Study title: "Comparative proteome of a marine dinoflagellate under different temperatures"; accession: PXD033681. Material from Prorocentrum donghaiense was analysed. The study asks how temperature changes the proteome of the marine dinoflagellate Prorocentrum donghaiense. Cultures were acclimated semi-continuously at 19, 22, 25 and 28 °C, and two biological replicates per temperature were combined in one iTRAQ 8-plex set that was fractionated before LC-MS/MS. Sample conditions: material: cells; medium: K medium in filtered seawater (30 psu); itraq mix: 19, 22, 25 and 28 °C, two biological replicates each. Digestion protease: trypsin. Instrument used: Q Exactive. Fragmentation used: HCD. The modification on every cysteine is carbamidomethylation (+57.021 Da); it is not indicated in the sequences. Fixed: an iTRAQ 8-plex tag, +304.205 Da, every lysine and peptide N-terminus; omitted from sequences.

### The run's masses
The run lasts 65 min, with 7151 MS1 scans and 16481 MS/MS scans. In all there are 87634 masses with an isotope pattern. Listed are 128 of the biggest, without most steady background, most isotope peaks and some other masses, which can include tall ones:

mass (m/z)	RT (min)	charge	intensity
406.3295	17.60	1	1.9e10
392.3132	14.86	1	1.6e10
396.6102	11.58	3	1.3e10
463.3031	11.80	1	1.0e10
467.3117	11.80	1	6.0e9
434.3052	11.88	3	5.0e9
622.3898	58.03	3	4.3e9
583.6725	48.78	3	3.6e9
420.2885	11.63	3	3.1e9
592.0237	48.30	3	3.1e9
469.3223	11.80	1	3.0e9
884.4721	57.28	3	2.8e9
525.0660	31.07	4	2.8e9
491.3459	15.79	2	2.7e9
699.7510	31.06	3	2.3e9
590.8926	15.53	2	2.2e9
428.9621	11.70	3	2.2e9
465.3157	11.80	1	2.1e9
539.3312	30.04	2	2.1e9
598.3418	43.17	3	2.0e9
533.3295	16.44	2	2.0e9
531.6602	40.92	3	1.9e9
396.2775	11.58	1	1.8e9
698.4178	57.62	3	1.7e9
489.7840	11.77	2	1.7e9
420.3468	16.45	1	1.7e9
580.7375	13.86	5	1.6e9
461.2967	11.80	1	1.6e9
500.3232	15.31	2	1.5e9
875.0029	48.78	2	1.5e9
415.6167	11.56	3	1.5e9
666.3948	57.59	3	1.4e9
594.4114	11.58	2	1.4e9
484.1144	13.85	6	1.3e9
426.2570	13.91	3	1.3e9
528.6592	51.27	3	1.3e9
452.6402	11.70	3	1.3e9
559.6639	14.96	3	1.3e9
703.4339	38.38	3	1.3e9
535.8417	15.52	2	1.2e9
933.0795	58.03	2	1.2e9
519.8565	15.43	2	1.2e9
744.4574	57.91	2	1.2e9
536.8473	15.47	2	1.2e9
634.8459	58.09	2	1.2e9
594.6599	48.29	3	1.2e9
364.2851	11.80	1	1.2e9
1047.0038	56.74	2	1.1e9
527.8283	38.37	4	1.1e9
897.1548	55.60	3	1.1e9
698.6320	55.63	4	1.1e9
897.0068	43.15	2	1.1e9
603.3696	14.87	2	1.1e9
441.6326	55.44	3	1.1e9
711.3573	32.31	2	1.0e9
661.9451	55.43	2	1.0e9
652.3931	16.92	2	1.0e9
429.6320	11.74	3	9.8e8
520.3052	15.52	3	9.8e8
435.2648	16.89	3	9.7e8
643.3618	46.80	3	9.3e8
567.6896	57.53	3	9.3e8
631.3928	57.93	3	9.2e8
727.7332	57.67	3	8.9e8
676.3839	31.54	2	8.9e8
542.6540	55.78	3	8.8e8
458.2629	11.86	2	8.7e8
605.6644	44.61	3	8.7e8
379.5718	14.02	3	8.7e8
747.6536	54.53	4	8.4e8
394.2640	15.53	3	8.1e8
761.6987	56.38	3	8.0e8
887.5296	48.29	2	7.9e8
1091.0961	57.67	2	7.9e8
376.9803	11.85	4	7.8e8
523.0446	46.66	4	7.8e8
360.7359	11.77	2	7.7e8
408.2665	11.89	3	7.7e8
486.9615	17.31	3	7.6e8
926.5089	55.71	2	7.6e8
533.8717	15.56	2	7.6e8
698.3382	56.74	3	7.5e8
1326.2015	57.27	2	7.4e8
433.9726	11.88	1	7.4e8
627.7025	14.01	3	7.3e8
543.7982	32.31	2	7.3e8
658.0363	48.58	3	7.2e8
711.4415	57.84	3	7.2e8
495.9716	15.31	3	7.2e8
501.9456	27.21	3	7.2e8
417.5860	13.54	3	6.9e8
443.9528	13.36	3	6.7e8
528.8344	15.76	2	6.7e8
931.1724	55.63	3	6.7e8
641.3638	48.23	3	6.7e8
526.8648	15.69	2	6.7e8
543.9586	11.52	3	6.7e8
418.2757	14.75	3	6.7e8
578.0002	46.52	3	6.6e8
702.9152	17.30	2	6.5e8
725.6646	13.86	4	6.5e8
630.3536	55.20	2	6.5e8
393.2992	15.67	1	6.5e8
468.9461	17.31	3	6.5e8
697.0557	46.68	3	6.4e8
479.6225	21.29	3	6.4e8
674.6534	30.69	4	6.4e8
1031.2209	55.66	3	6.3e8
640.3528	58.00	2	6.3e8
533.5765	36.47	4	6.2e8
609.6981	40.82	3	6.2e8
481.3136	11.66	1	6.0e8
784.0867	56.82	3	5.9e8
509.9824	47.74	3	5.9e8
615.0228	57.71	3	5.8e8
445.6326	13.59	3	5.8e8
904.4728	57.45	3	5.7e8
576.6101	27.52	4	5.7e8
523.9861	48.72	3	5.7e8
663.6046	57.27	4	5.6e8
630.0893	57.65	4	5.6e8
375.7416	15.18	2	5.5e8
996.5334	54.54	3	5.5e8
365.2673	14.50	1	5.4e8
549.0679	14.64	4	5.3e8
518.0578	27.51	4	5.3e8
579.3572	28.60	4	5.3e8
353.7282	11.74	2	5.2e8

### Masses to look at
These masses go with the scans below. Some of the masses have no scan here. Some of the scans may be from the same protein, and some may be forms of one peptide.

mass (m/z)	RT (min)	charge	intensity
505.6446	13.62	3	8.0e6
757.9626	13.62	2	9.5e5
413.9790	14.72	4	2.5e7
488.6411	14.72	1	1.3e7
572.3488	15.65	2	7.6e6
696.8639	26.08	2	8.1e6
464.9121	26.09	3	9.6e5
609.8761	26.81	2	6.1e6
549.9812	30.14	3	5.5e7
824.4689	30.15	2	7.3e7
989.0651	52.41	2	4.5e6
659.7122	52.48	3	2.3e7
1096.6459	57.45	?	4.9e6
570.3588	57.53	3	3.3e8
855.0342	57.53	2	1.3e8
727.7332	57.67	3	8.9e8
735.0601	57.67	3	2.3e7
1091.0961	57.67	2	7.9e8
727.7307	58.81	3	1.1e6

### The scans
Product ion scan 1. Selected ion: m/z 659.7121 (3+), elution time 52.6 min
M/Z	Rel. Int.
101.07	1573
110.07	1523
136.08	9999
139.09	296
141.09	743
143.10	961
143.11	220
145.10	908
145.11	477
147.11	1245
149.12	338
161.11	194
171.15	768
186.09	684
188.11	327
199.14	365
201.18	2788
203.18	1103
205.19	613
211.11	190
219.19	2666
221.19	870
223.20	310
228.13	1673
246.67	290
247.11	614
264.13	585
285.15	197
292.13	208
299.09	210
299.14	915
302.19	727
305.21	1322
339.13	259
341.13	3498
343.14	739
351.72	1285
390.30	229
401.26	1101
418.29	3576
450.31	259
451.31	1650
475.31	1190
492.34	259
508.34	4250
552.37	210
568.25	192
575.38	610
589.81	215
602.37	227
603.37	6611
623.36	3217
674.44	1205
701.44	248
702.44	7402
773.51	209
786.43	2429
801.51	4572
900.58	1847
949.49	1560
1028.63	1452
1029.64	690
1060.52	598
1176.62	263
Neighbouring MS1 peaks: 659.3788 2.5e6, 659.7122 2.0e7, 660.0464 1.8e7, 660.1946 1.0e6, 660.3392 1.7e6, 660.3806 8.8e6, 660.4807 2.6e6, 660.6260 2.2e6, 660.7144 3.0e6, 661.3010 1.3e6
Proposed peptide: IGQVVVQYYDGK, 99%
Annotated peaks:
mz,ion
451.31,y1
508.34,y2
623.36,y3
786.43,y4
949.49,y5
1176.62,y7
418.29,b1
475.31,b2
603.37,b3
702.44,b4
801.51,b5
900.58,b6
1028.63,b7
1060.52,y6-NH3
390.30,a1
575.38,a3
674.44,a4
171.15,int VV-CO
186.09,int GQ
199.14,int VV
228.13,int QV
264.13,int QY-CO
285.15,int GQV
292.13,int QY
101.07,imm. Q
136.08,imm. Y
305.21,whole tag

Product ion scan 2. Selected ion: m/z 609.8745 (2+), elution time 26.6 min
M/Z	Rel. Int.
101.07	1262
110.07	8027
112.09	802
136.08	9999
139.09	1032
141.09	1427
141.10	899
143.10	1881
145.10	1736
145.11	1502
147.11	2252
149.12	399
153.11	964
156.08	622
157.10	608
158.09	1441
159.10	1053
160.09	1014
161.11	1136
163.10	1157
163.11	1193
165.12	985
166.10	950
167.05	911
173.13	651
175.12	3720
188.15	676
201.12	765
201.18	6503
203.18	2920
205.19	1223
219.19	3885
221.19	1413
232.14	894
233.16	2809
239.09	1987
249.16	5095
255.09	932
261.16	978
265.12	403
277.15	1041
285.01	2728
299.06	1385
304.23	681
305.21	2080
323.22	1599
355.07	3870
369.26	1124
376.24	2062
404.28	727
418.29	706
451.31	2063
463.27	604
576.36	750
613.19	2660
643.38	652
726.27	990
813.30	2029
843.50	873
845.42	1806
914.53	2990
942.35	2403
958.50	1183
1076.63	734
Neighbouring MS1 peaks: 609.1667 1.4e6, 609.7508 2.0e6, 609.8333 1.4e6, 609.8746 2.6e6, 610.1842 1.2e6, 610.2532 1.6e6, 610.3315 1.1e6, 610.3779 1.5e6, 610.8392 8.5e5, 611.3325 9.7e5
Proposed peptide: ASLVLQQR, 90%
Annotated peaks:
mz,ion
175.12,y1
643.38,y5
843.50,y7
376.24,b1
576.36,b3
158.09,y1-NH3
101.07,imm. Q
112.09,imm. R-NH3

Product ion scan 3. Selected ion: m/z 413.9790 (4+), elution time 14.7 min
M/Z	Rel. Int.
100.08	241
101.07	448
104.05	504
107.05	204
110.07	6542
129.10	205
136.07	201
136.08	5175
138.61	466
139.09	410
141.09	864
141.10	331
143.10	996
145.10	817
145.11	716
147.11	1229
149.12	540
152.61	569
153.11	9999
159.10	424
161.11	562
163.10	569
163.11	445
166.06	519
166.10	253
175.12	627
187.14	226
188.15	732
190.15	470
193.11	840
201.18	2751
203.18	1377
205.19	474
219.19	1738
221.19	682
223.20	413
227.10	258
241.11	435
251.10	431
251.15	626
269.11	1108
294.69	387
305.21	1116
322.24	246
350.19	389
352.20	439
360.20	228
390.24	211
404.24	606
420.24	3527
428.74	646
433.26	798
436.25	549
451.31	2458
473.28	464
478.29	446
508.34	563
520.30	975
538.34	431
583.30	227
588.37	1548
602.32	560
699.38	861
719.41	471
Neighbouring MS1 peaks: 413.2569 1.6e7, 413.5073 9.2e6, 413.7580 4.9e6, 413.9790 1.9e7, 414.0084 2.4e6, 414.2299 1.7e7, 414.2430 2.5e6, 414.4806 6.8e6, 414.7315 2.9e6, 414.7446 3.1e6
Proposed peptide: DYTIHMHK, 99%
Annotated peaks:
mz,ion
451.31,y1
588.37,y2
294.69,y2++
719.41,y3
428.74,y4++
420.24,b1
583.30,b2
352.20,int TIH
104.05,imm. M
110.07,imm. H
136.08,imm. Y
305.21,whole tag

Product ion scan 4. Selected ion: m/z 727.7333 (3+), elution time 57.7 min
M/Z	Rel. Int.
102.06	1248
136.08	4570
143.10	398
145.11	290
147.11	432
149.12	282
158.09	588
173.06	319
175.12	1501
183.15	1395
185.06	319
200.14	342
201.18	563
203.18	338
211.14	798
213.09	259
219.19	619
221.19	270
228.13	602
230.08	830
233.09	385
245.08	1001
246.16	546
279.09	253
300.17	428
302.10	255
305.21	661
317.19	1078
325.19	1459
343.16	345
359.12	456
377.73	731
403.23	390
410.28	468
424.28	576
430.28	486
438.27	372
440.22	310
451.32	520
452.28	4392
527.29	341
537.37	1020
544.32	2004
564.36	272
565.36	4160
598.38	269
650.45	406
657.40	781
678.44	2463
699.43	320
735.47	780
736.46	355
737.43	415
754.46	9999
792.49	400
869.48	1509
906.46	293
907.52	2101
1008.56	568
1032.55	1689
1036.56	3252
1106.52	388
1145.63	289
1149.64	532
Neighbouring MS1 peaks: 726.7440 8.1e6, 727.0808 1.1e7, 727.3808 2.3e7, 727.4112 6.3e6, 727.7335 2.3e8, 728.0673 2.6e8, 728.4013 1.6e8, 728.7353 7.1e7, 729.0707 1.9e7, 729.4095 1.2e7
Proposed peptide: FLIGGDEIYDPLNIAAR, 99%
Annotated peaks:
mz,ion
175.12,y1
246.16,y2
317.19,y3
430.28,y4
544.32,y5
657.40,y6
754.46,y7
377.73,y7++
869.48,y8
1032.55,y9
1145.63,y10
452.28,b1
565.36,b2
678.44,b3
735.47,b4
792.49,b5
907.52,b6
1036.56,b7
1149.64,b8
158.09,y1-NH3
300.17,y3-NH3
527.29,y5-NH3
737.43,y7-NH3
424.28,a1
537.37,a2
650.45,a3
1008.56,a7
173.06,int GD
183.15,int PL-CO
200.14,int LN-CO
211.14,int PL
213.09,int DP
228.13,int LN
230.08,int GGD
245.08,int DE
279.09,int YD
302.10,int GDE
325.19,int PLN
343.16,int IGGD
359.12,int GGDE
438.27,int PLNI
440.22,int DPLN
102.06,imm. E
136.08,imm. Y

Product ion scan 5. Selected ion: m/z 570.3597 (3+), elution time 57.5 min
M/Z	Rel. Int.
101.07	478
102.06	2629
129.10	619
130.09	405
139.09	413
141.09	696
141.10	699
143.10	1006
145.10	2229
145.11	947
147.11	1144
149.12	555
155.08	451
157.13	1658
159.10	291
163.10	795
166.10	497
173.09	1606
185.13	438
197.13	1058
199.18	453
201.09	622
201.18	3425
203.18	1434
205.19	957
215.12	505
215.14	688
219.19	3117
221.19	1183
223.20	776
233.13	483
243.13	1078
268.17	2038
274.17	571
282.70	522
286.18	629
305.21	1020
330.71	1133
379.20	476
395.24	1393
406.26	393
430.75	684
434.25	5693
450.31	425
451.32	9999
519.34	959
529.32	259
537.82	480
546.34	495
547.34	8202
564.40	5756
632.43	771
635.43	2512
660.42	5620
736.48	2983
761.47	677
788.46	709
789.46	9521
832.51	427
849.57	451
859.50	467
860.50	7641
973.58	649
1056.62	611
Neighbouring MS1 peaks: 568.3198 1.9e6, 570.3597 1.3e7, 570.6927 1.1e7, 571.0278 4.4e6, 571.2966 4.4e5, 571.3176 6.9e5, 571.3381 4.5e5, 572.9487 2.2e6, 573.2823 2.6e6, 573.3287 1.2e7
Proposed peptide: ELLEAITALK, 99%
Annotated peaks:
mz,ion
451.32,y1
564.40,y2
282.70,y2++
635.43,y3
736.48,y4
849.57,y5
434.25,b1
547.34,b2
660.42,b3
789.46,b4
860.50,b5
973.58,b6
529.32,b2-H2O
1056.62,b7-H2O
406.26,a1
519.34,a2
632.43,a3
761.47,a4
832.51,a5
145.10,int TA-CO
155.08,int TA-H2O
157.13,int AI-CO
173.09,int TA
185.13,int AI
197.13,int IT-H2O
201.09,int EA
215.14,int IT
243.13,int LE
268.17,int AIT-H2O
286.18,int AIT
102.06,imm. E
305.21,whole tag

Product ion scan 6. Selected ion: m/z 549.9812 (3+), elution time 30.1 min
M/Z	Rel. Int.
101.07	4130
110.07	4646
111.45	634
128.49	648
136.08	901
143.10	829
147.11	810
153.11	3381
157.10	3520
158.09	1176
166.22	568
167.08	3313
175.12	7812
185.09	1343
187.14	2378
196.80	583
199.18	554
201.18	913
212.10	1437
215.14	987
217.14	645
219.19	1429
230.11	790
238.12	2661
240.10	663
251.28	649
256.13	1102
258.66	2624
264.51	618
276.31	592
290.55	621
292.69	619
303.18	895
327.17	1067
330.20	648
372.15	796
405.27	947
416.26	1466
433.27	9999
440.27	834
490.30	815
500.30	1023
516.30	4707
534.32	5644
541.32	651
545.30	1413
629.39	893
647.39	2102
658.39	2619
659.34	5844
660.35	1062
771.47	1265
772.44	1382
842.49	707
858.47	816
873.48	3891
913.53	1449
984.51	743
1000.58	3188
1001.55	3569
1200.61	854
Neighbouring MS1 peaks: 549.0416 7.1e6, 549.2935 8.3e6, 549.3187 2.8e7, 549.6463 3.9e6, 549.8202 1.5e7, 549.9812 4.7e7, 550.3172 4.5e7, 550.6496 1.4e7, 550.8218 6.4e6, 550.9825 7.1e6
Proposed peptide: QTLQTINEQIR, 99%
Annotated peaks:
mz,ion
175.12,y1
416.26,y3
545.30,y4
659.34,y5
772.44,y6
873.48,y7
1001.55,y8
433.27,b1
534.32,b2
647.39,b3
158.09,y1-NH3
984.51,y8-NH3
516.30,b2-H2O
629.39,b3-H2O
187.14,int TL-CO
212.10,int QT-H2O
215.14,int TL
230.11,int QT
372.15,int NEQ
101.07,imm. Q

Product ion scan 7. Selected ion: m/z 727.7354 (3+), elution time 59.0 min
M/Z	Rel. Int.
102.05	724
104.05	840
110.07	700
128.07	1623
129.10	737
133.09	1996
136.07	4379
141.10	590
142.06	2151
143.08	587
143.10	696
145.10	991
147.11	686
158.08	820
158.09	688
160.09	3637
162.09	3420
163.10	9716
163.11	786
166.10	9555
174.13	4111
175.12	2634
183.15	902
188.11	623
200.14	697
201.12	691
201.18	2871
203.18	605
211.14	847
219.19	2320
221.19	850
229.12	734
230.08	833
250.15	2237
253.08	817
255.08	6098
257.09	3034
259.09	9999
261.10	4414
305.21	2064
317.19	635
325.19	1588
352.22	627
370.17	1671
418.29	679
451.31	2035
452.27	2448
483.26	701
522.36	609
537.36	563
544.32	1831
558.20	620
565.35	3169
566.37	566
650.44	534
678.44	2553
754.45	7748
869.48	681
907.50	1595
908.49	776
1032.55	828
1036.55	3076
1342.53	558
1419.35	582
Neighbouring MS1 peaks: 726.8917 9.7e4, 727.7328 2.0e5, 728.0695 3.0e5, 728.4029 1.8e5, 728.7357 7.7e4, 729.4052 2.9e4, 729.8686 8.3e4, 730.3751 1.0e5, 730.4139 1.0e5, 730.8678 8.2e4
The same precursor as scan 4. Recurring here: scan 4's b6, b7, y1, y3, y5, y7, y8 and y9.
Proposed peptide: FLIGGDEIYDPLNIAAR, 99%
Annotated peaks:
mz,ion
175.12,y1
317.19,y3
544.32,y5
754.45,y7
869.48,y8
1032.55,y9
452.27,b1
565.35,b2
678.44,b3
907.50,b6
1036.55,b7
158.09,y1-NH3
537.36,a2
650.44,a3
230.08,int GGD
325.19,int PLN
102.05,imm. E
136.07,imm. Y

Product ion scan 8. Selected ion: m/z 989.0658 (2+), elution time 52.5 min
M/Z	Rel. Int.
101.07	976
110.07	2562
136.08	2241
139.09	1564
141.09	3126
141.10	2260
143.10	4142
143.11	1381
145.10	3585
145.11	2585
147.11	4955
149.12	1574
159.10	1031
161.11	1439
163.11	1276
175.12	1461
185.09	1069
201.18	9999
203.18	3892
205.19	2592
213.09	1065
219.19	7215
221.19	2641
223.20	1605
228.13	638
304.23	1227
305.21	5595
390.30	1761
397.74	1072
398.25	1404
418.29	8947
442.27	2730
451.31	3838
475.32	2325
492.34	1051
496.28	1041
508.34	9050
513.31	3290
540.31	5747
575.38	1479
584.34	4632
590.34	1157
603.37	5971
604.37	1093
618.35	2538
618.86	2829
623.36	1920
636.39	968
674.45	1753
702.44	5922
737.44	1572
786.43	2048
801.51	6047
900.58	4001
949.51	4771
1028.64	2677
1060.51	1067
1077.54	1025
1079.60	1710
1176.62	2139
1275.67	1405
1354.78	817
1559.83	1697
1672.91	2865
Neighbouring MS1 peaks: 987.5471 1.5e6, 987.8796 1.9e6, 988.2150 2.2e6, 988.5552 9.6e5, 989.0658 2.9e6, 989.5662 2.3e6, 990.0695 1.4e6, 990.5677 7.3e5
Same neutral mass as scan 1, in a different charge state and at about the same time. Recurring here: scan 1's b5, b6, b7, y1, y2, y3, y4 and y7.
Proposed peptide: IGQVVVQYYDGK, 99%
Annotated peaks:
mz,ion
451.31,y1
508.34,y2
623.36,y3
786.43,y4
1077.54,y6
1176.62,y7
1275.67,y8
1559.83,y11
418.29,b1
475.32,b2
603.37,b3
702.44,b4
801.51,b5
900.58,b6
1028.64,b7
1354.78,b9
1060.51,y6-NH3
390.30,a1
575.38,a3
674.45,a4
101.07,imm. Q
136.08,imm. Y
305.21,whole tag

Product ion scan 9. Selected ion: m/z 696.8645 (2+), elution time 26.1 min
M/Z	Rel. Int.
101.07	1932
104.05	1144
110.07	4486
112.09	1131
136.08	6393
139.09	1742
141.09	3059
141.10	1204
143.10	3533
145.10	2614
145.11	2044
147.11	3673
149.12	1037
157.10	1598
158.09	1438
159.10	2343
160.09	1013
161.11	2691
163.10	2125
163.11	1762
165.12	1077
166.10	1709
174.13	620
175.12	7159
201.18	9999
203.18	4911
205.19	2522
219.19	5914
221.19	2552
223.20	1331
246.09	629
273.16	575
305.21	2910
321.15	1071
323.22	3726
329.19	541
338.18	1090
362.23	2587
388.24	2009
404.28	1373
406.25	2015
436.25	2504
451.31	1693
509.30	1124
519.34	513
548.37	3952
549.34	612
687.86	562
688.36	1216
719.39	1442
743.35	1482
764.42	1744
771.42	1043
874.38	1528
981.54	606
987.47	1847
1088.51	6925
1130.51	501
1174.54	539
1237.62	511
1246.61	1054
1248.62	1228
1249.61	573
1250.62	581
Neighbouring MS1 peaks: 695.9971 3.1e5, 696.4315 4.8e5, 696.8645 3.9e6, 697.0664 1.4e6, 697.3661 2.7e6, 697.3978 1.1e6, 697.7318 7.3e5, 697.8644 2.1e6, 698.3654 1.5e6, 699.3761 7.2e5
Proposed peptide: TIMNYQYR, 99%
Annotated peaks:
mz,ion
175.12,y1
338.18,y2
743.35,y5
874.38,y6
987.47,y7
406.25,b1
519.34,b2
764.42,b4
158.09,y1-NH3
321.15,y2-NH3
687.86,precursor-H2O++
688.36,precursor-NH3++
101.07,imm. Q
104.05,imm. M
112.09,imm. R-NH3
136.08,imm. Y
305.21,whole tag

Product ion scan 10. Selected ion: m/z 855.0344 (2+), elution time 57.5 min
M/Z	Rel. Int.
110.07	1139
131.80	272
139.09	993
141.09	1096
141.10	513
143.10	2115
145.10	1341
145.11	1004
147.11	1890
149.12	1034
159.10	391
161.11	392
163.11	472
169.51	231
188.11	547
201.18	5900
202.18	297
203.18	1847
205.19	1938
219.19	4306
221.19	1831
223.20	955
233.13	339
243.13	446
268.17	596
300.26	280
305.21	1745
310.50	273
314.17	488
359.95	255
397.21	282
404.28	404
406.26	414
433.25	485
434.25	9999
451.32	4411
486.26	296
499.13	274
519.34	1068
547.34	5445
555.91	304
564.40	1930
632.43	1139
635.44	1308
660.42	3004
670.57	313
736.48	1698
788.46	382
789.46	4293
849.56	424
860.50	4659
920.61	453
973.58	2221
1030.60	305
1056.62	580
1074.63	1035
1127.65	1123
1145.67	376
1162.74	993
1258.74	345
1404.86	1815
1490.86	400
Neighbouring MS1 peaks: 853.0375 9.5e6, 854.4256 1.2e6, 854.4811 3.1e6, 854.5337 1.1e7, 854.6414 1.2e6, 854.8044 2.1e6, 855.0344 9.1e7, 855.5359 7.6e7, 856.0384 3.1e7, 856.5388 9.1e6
Same neutral mass as scan 5, in a different charge state and at about the same time. Recurring here: that scan's b4, b5, b6, y1, y2, y3, y4 and y5.
Proposed peptide: ELLEAITALK, 99%
Annotated peaks:
mz,ion
451.32,y1
564.40,y2
635.44,y3
736.48,y4
849.56,y5
920.61,y6
1162.74,y8
434.25,b1
547.34,b2
660.42,b3
789.46,b4
860.50,b5
973.58,b6
1074.63,b7
1145.67,b8
1258.74,b9
1056.62,b7-H2O
1127.65,b8-H2O
406.26,a1
519.34,a2
632.43,a3
243.13,int LE
314.17,int LEA
305.21,whole tag

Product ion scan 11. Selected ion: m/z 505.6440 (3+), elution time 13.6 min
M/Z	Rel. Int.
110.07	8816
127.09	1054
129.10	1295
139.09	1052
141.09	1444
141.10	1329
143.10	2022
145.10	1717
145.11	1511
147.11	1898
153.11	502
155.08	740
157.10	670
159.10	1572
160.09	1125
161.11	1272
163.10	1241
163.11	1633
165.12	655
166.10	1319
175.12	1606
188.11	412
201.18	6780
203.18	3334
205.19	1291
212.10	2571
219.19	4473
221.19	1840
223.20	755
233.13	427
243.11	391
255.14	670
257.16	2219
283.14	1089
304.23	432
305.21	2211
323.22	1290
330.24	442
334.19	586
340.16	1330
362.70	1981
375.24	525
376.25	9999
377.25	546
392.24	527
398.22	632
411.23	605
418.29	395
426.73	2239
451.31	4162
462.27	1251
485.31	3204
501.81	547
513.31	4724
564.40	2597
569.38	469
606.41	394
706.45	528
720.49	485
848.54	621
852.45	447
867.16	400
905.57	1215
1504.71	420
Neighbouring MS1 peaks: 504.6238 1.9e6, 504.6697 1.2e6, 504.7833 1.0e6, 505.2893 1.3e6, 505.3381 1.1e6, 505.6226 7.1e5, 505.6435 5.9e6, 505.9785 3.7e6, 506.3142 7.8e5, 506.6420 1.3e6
Proposed peptide: AHPGGAGVLK, 99%
Annotated peaks:
mz,ion
451.31,y1
564.40,y2
720.49,y4
848.54,y6
905.57,y7
501.81,y8++
376.25,b1
513.31,b2
257.16,b2++
334.19,b4++
362.70,b5++
398.22,b6++
852.45,b7
426.73,b7++
485.31,a2
127.09,int PG-CO
129.10,int GV-CO
155.08,int PG
157.10,int GV
212.10,int PGG
243.11,int GGAG
283.14,int PGGA
340.16,int PGGAG
110.07,imm. H
305.21,whole tag

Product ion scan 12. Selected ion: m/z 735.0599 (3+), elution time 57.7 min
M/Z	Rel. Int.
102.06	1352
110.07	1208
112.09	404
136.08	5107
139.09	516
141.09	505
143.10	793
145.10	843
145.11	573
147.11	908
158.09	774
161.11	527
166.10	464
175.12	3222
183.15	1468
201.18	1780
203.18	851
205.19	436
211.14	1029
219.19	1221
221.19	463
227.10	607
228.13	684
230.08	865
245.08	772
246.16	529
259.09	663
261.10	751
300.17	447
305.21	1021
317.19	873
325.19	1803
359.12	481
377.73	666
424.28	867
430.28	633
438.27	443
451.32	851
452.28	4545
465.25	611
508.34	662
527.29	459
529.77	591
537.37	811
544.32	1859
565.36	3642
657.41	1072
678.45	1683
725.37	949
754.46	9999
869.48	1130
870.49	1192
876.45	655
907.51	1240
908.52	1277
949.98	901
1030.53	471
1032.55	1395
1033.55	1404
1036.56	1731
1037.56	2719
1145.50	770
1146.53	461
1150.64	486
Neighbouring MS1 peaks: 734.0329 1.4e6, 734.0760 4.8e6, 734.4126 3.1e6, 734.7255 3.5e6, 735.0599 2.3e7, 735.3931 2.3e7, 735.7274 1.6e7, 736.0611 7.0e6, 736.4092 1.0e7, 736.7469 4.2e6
Against scan 7, this peptide measures about 21.97 Da heavier. Recurring here: scan 7's b3, b6, y1, y3, y5, y7, y8 and y9.
Proposed peptide: FLIGGDEIYDPLNIAAR plus a sodium ion in place of a proton (+21.982 Da), site not determined, 90%
Annotated peaks:
mz,ion
175.12,y1
246.16,y2
317.19,y3
430.28,y4
544.32,y5
657.41,y6
754.46,y7
377.73,y7++
869.48,y8
1032.55,y9
876.45,y16++
452.28,b1
565.36,b2
678.45,b3
907.51,b6
158.09,y1-NH3
300.17,y3-NH3
527.29,y5-NH3
424.28,a1
537.37,a2
183.15,int PL-CO
211.14,int PL
228.13,int LN
230.08,int GGD
325.19,int PLN
438.27,int PLNI
112.09,imm. R-NH3
136.08,imm. Y
870.49,y8 iso1
908.52,b6 iso1
1033.55,y9 iso1

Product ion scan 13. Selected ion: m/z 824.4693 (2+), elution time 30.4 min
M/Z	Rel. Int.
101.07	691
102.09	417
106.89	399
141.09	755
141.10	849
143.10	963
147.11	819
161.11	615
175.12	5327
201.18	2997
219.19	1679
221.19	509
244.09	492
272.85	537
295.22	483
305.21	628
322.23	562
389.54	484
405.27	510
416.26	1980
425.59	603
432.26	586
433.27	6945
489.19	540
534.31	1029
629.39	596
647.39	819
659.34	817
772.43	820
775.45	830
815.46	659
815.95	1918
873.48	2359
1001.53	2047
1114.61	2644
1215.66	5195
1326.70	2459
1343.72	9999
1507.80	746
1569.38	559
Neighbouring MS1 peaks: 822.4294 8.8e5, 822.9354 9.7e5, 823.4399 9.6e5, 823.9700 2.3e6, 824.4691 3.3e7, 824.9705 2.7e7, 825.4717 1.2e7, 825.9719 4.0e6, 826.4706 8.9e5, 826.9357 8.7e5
Same neutral mass as scan 6, in a different charge state and at about the same time. Recurring here: scan 6's b2, b3, y1, y3, y5, y6, y7 and y8.
Proposed peptide: QTLQTINEQIR, 99%
Annotated peaks:
mz,ion
175.12,y1
416.26,y3
659.34,y5
772.43,y6
873.48,y7
1001.53,y8
1114.61,y9
1215.66,y10
433.27,b1
534.31,b2
647.39,b3
775.45,b4
629.39,b3-H2O
1343.72,b9-NH3
405.27,a1
815.46,precursor-H2O++
815.95,precursor-NH3++
244.09,int NE
101.07,imm. Q

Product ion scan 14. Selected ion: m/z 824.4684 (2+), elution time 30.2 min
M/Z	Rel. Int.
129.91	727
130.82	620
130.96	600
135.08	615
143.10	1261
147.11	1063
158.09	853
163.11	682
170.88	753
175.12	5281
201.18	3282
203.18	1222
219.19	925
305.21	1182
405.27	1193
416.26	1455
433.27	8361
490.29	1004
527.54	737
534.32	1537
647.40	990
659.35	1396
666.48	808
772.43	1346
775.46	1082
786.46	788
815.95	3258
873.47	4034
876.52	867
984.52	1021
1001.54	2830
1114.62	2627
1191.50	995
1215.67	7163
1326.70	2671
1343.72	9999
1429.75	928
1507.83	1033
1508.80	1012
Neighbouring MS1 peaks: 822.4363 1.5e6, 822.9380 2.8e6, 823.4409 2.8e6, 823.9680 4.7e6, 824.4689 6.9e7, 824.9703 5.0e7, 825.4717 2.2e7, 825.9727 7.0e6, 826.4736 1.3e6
The same neutral mass as scan 6, in a different charge state and at about the same time. Recurring here: that scan's b2, b3, y1, y3, y5, y6, y7 and y8.
Proposed peptide: QTLQTINEQIR, 99%
Annotated peaks:
mz,ion
175.12,y1
416.26,y3
659.35,y5
772.43,y6
873.47,y7
1001.54,y8
1114.62,y9
1215.67,y10
433.27,b1
534.32,b2
647.40,b3
775.46,b4
158.09,y1-NH3
984.52,y8-NH3
405.27,a1
815.95,precursor-NH3++
305.21,whole tag

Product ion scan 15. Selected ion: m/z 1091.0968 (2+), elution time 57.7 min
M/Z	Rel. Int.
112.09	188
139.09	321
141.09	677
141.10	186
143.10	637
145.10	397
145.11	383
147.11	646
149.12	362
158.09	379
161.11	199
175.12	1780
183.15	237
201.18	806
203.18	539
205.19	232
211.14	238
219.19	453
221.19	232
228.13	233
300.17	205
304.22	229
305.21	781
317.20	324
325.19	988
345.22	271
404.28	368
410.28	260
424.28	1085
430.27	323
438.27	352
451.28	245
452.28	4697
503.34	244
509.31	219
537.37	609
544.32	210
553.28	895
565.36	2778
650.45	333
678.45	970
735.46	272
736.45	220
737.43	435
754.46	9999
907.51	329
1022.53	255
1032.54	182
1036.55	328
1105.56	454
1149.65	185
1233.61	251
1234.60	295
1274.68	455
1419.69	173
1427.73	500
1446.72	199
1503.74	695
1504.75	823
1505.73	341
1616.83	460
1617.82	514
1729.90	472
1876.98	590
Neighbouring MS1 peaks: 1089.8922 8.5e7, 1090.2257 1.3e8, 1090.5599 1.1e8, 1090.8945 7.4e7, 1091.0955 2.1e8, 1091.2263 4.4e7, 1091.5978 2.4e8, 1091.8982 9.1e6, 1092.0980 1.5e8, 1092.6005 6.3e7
The same neutral mass as scan 4, in a different charge state and at about the same time. The peaks in common include that scan's b7, b8, y1, y3, y4, y5, y7 and y9.
Proposed peptide: FLIGGDEIYDPLNIAAR, 99%
Annotated peaks:
mz,ion
175.12,y1
317.20,y3
430.27,y4
544.32,y5
754.46,y7
1032.54,y9
1274.68,y11
1446.72,y13
1503.74,y14
1616.83,y15
1729.90,y16
452.28,b1
565.36,b2
678.45,b3
735.46,b4
907.51,b6
1036.55,b7
1149.65,b8
1427.73,b10
158.09,y1-NH3
300.17,y3-NH3
737.43,y7-NH3
424.28,a1
537.37,a2
650.45,a3
183.15,int PL-CO
211.14,int PL
228.13,int LN
325.19,int PLN
438.27,int PLNI
509.31,int PLNIA
112.09,imm. R-NH3
305.21,whole tag
1504.75,y14 iso1

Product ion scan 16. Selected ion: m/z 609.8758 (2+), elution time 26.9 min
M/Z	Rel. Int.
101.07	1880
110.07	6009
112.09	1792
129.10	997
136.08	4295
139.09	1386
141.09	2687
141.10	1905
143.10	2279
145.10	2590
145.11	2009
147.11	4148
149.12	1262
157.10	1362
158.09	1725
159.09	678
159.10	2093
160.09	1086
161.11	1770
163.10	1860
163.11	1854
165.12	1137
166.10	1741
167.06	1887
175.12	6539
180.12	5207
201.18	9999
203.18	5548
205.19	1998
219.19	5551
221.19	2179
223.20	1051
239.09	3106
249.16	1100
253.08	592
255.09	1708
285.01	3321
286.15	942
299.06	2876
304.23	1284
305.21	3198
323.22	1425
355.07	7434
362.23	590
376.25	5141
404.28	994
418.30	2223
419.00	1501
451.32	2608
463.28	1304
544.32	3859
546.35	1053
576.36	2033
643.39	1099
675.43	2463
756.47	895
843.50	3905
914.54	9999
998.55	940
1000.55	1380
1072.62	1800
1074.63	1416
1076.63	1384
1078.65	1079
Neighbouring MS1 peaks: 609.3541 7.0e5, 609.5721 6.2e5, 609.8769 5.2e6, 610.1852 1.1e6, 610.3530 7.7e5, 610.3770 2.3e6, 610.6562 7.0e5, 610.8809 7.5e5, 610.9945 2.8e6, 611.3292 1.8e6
The same precursor as scan 2 and at about the same time. The peaks in common include scan 2's b1, b3, y1, y5 and y7.
Proposed peptide: ASLVLQQR, 98%
Annotated peaks:
mz,ion
175.12,y1
544.32,y4
643.39,y5
756.47,y6
843.50,y7
376.25,b1
463.28,b2
576.36,b3
675.43,b4
158.09,y1-NH3
286.15,y2-NH3
101.07,imm. Q
112.09,imm. R-NH3
305.21,whole tag

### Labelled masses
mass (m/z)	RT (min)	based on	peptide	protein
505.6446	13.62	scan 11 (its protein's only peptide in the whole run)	AHPGGAGVLK	Cytochrome b5 heme-binding domain-containing protein (A0ABN9SL82) (rests on one peptide)
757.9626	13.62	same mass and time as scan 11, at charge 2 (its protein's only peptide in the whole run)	AHPGGAGVLK	Cytochrome b5 heme-binding domain-containing protein (A0ABN9SL82) (rests on one peptide)
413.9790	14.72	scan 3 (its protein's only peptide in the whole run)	DYTIHMHK	60S ribosomal protein L31 (A0ABN9RAM5) (rests on one peptide)
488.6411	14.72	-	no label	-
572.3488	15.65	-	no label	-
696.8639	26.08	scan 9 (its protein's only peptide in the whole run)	TIMNYQYR	Mitochondrial carrier protein (A0ABN9Y2V0) (rests on one peptide)
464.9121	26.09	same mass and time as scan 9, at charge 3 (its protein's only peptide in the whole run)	TIMNYQYR	Mitochondrial carrier protein (A0ABN9Y2V0) (rests on one peptide)
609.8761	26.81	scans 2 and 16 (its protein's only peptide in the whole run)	ASLVLQQR	Thioredoxin domain-containing protein (A0ABN9VJM3) (rests on one peptide)
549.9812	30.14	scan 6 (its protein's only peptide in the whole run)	QTLQTINEQIR	Nuclear segregation protein (A0ABN9TEJ8) (rests on one peptide)
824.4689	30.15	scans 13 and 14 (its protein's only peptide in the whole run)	QTLQTINEQIR	Nuclear segregation protein (A0ABN9TEJ8) (rests on one peptide)
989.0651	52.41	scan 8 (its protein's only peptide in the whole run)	IGQVVVQYYDGK	Uncharacterized protein (A0ABN9U0D3) (rests on one peptide)
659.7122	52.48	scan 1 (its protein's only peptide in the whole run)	IGQVVVQYYDGK	Uncharacterized protein (A0ABN9U0D3) (rests on one peptide)
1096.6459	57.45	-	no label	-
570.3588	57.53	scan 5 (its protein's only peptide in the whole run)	ELLEAITALK	beta-glucosidase (A0ABN9VUV2) (rests on one peptide)
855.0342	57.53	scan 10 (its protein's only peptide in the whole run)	ELLEAITALK	beta-glucosidase (A0ABN9VUV2) (rests on one peptide)
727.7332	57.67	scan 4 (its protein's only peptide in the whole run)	FLIGGDEIYDPLNIAAR	Uncharacterized protein (A0ABN9R2H8) (rests on one peptide)
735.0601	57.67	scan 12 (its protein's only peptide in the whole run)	FLIGGDEIYDPLNIAAR + a sodium ion in place of a proton (+21.982 Da) (site open)	Uncharacterized protein (A0ABN9R2H8) (rests on one peptide)
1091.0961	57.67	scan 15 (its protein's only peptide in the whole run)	FLIGGDEIYDPLNIAAR	Uncharacterized protein (A0ABN9R2H8) (rests on one peptide)
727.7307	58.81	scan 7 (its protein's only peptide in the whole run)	FLIGGDEIYDPLNIAAR	Uncharacterized protein (A0ABN9R2H8) (rests on one peptide)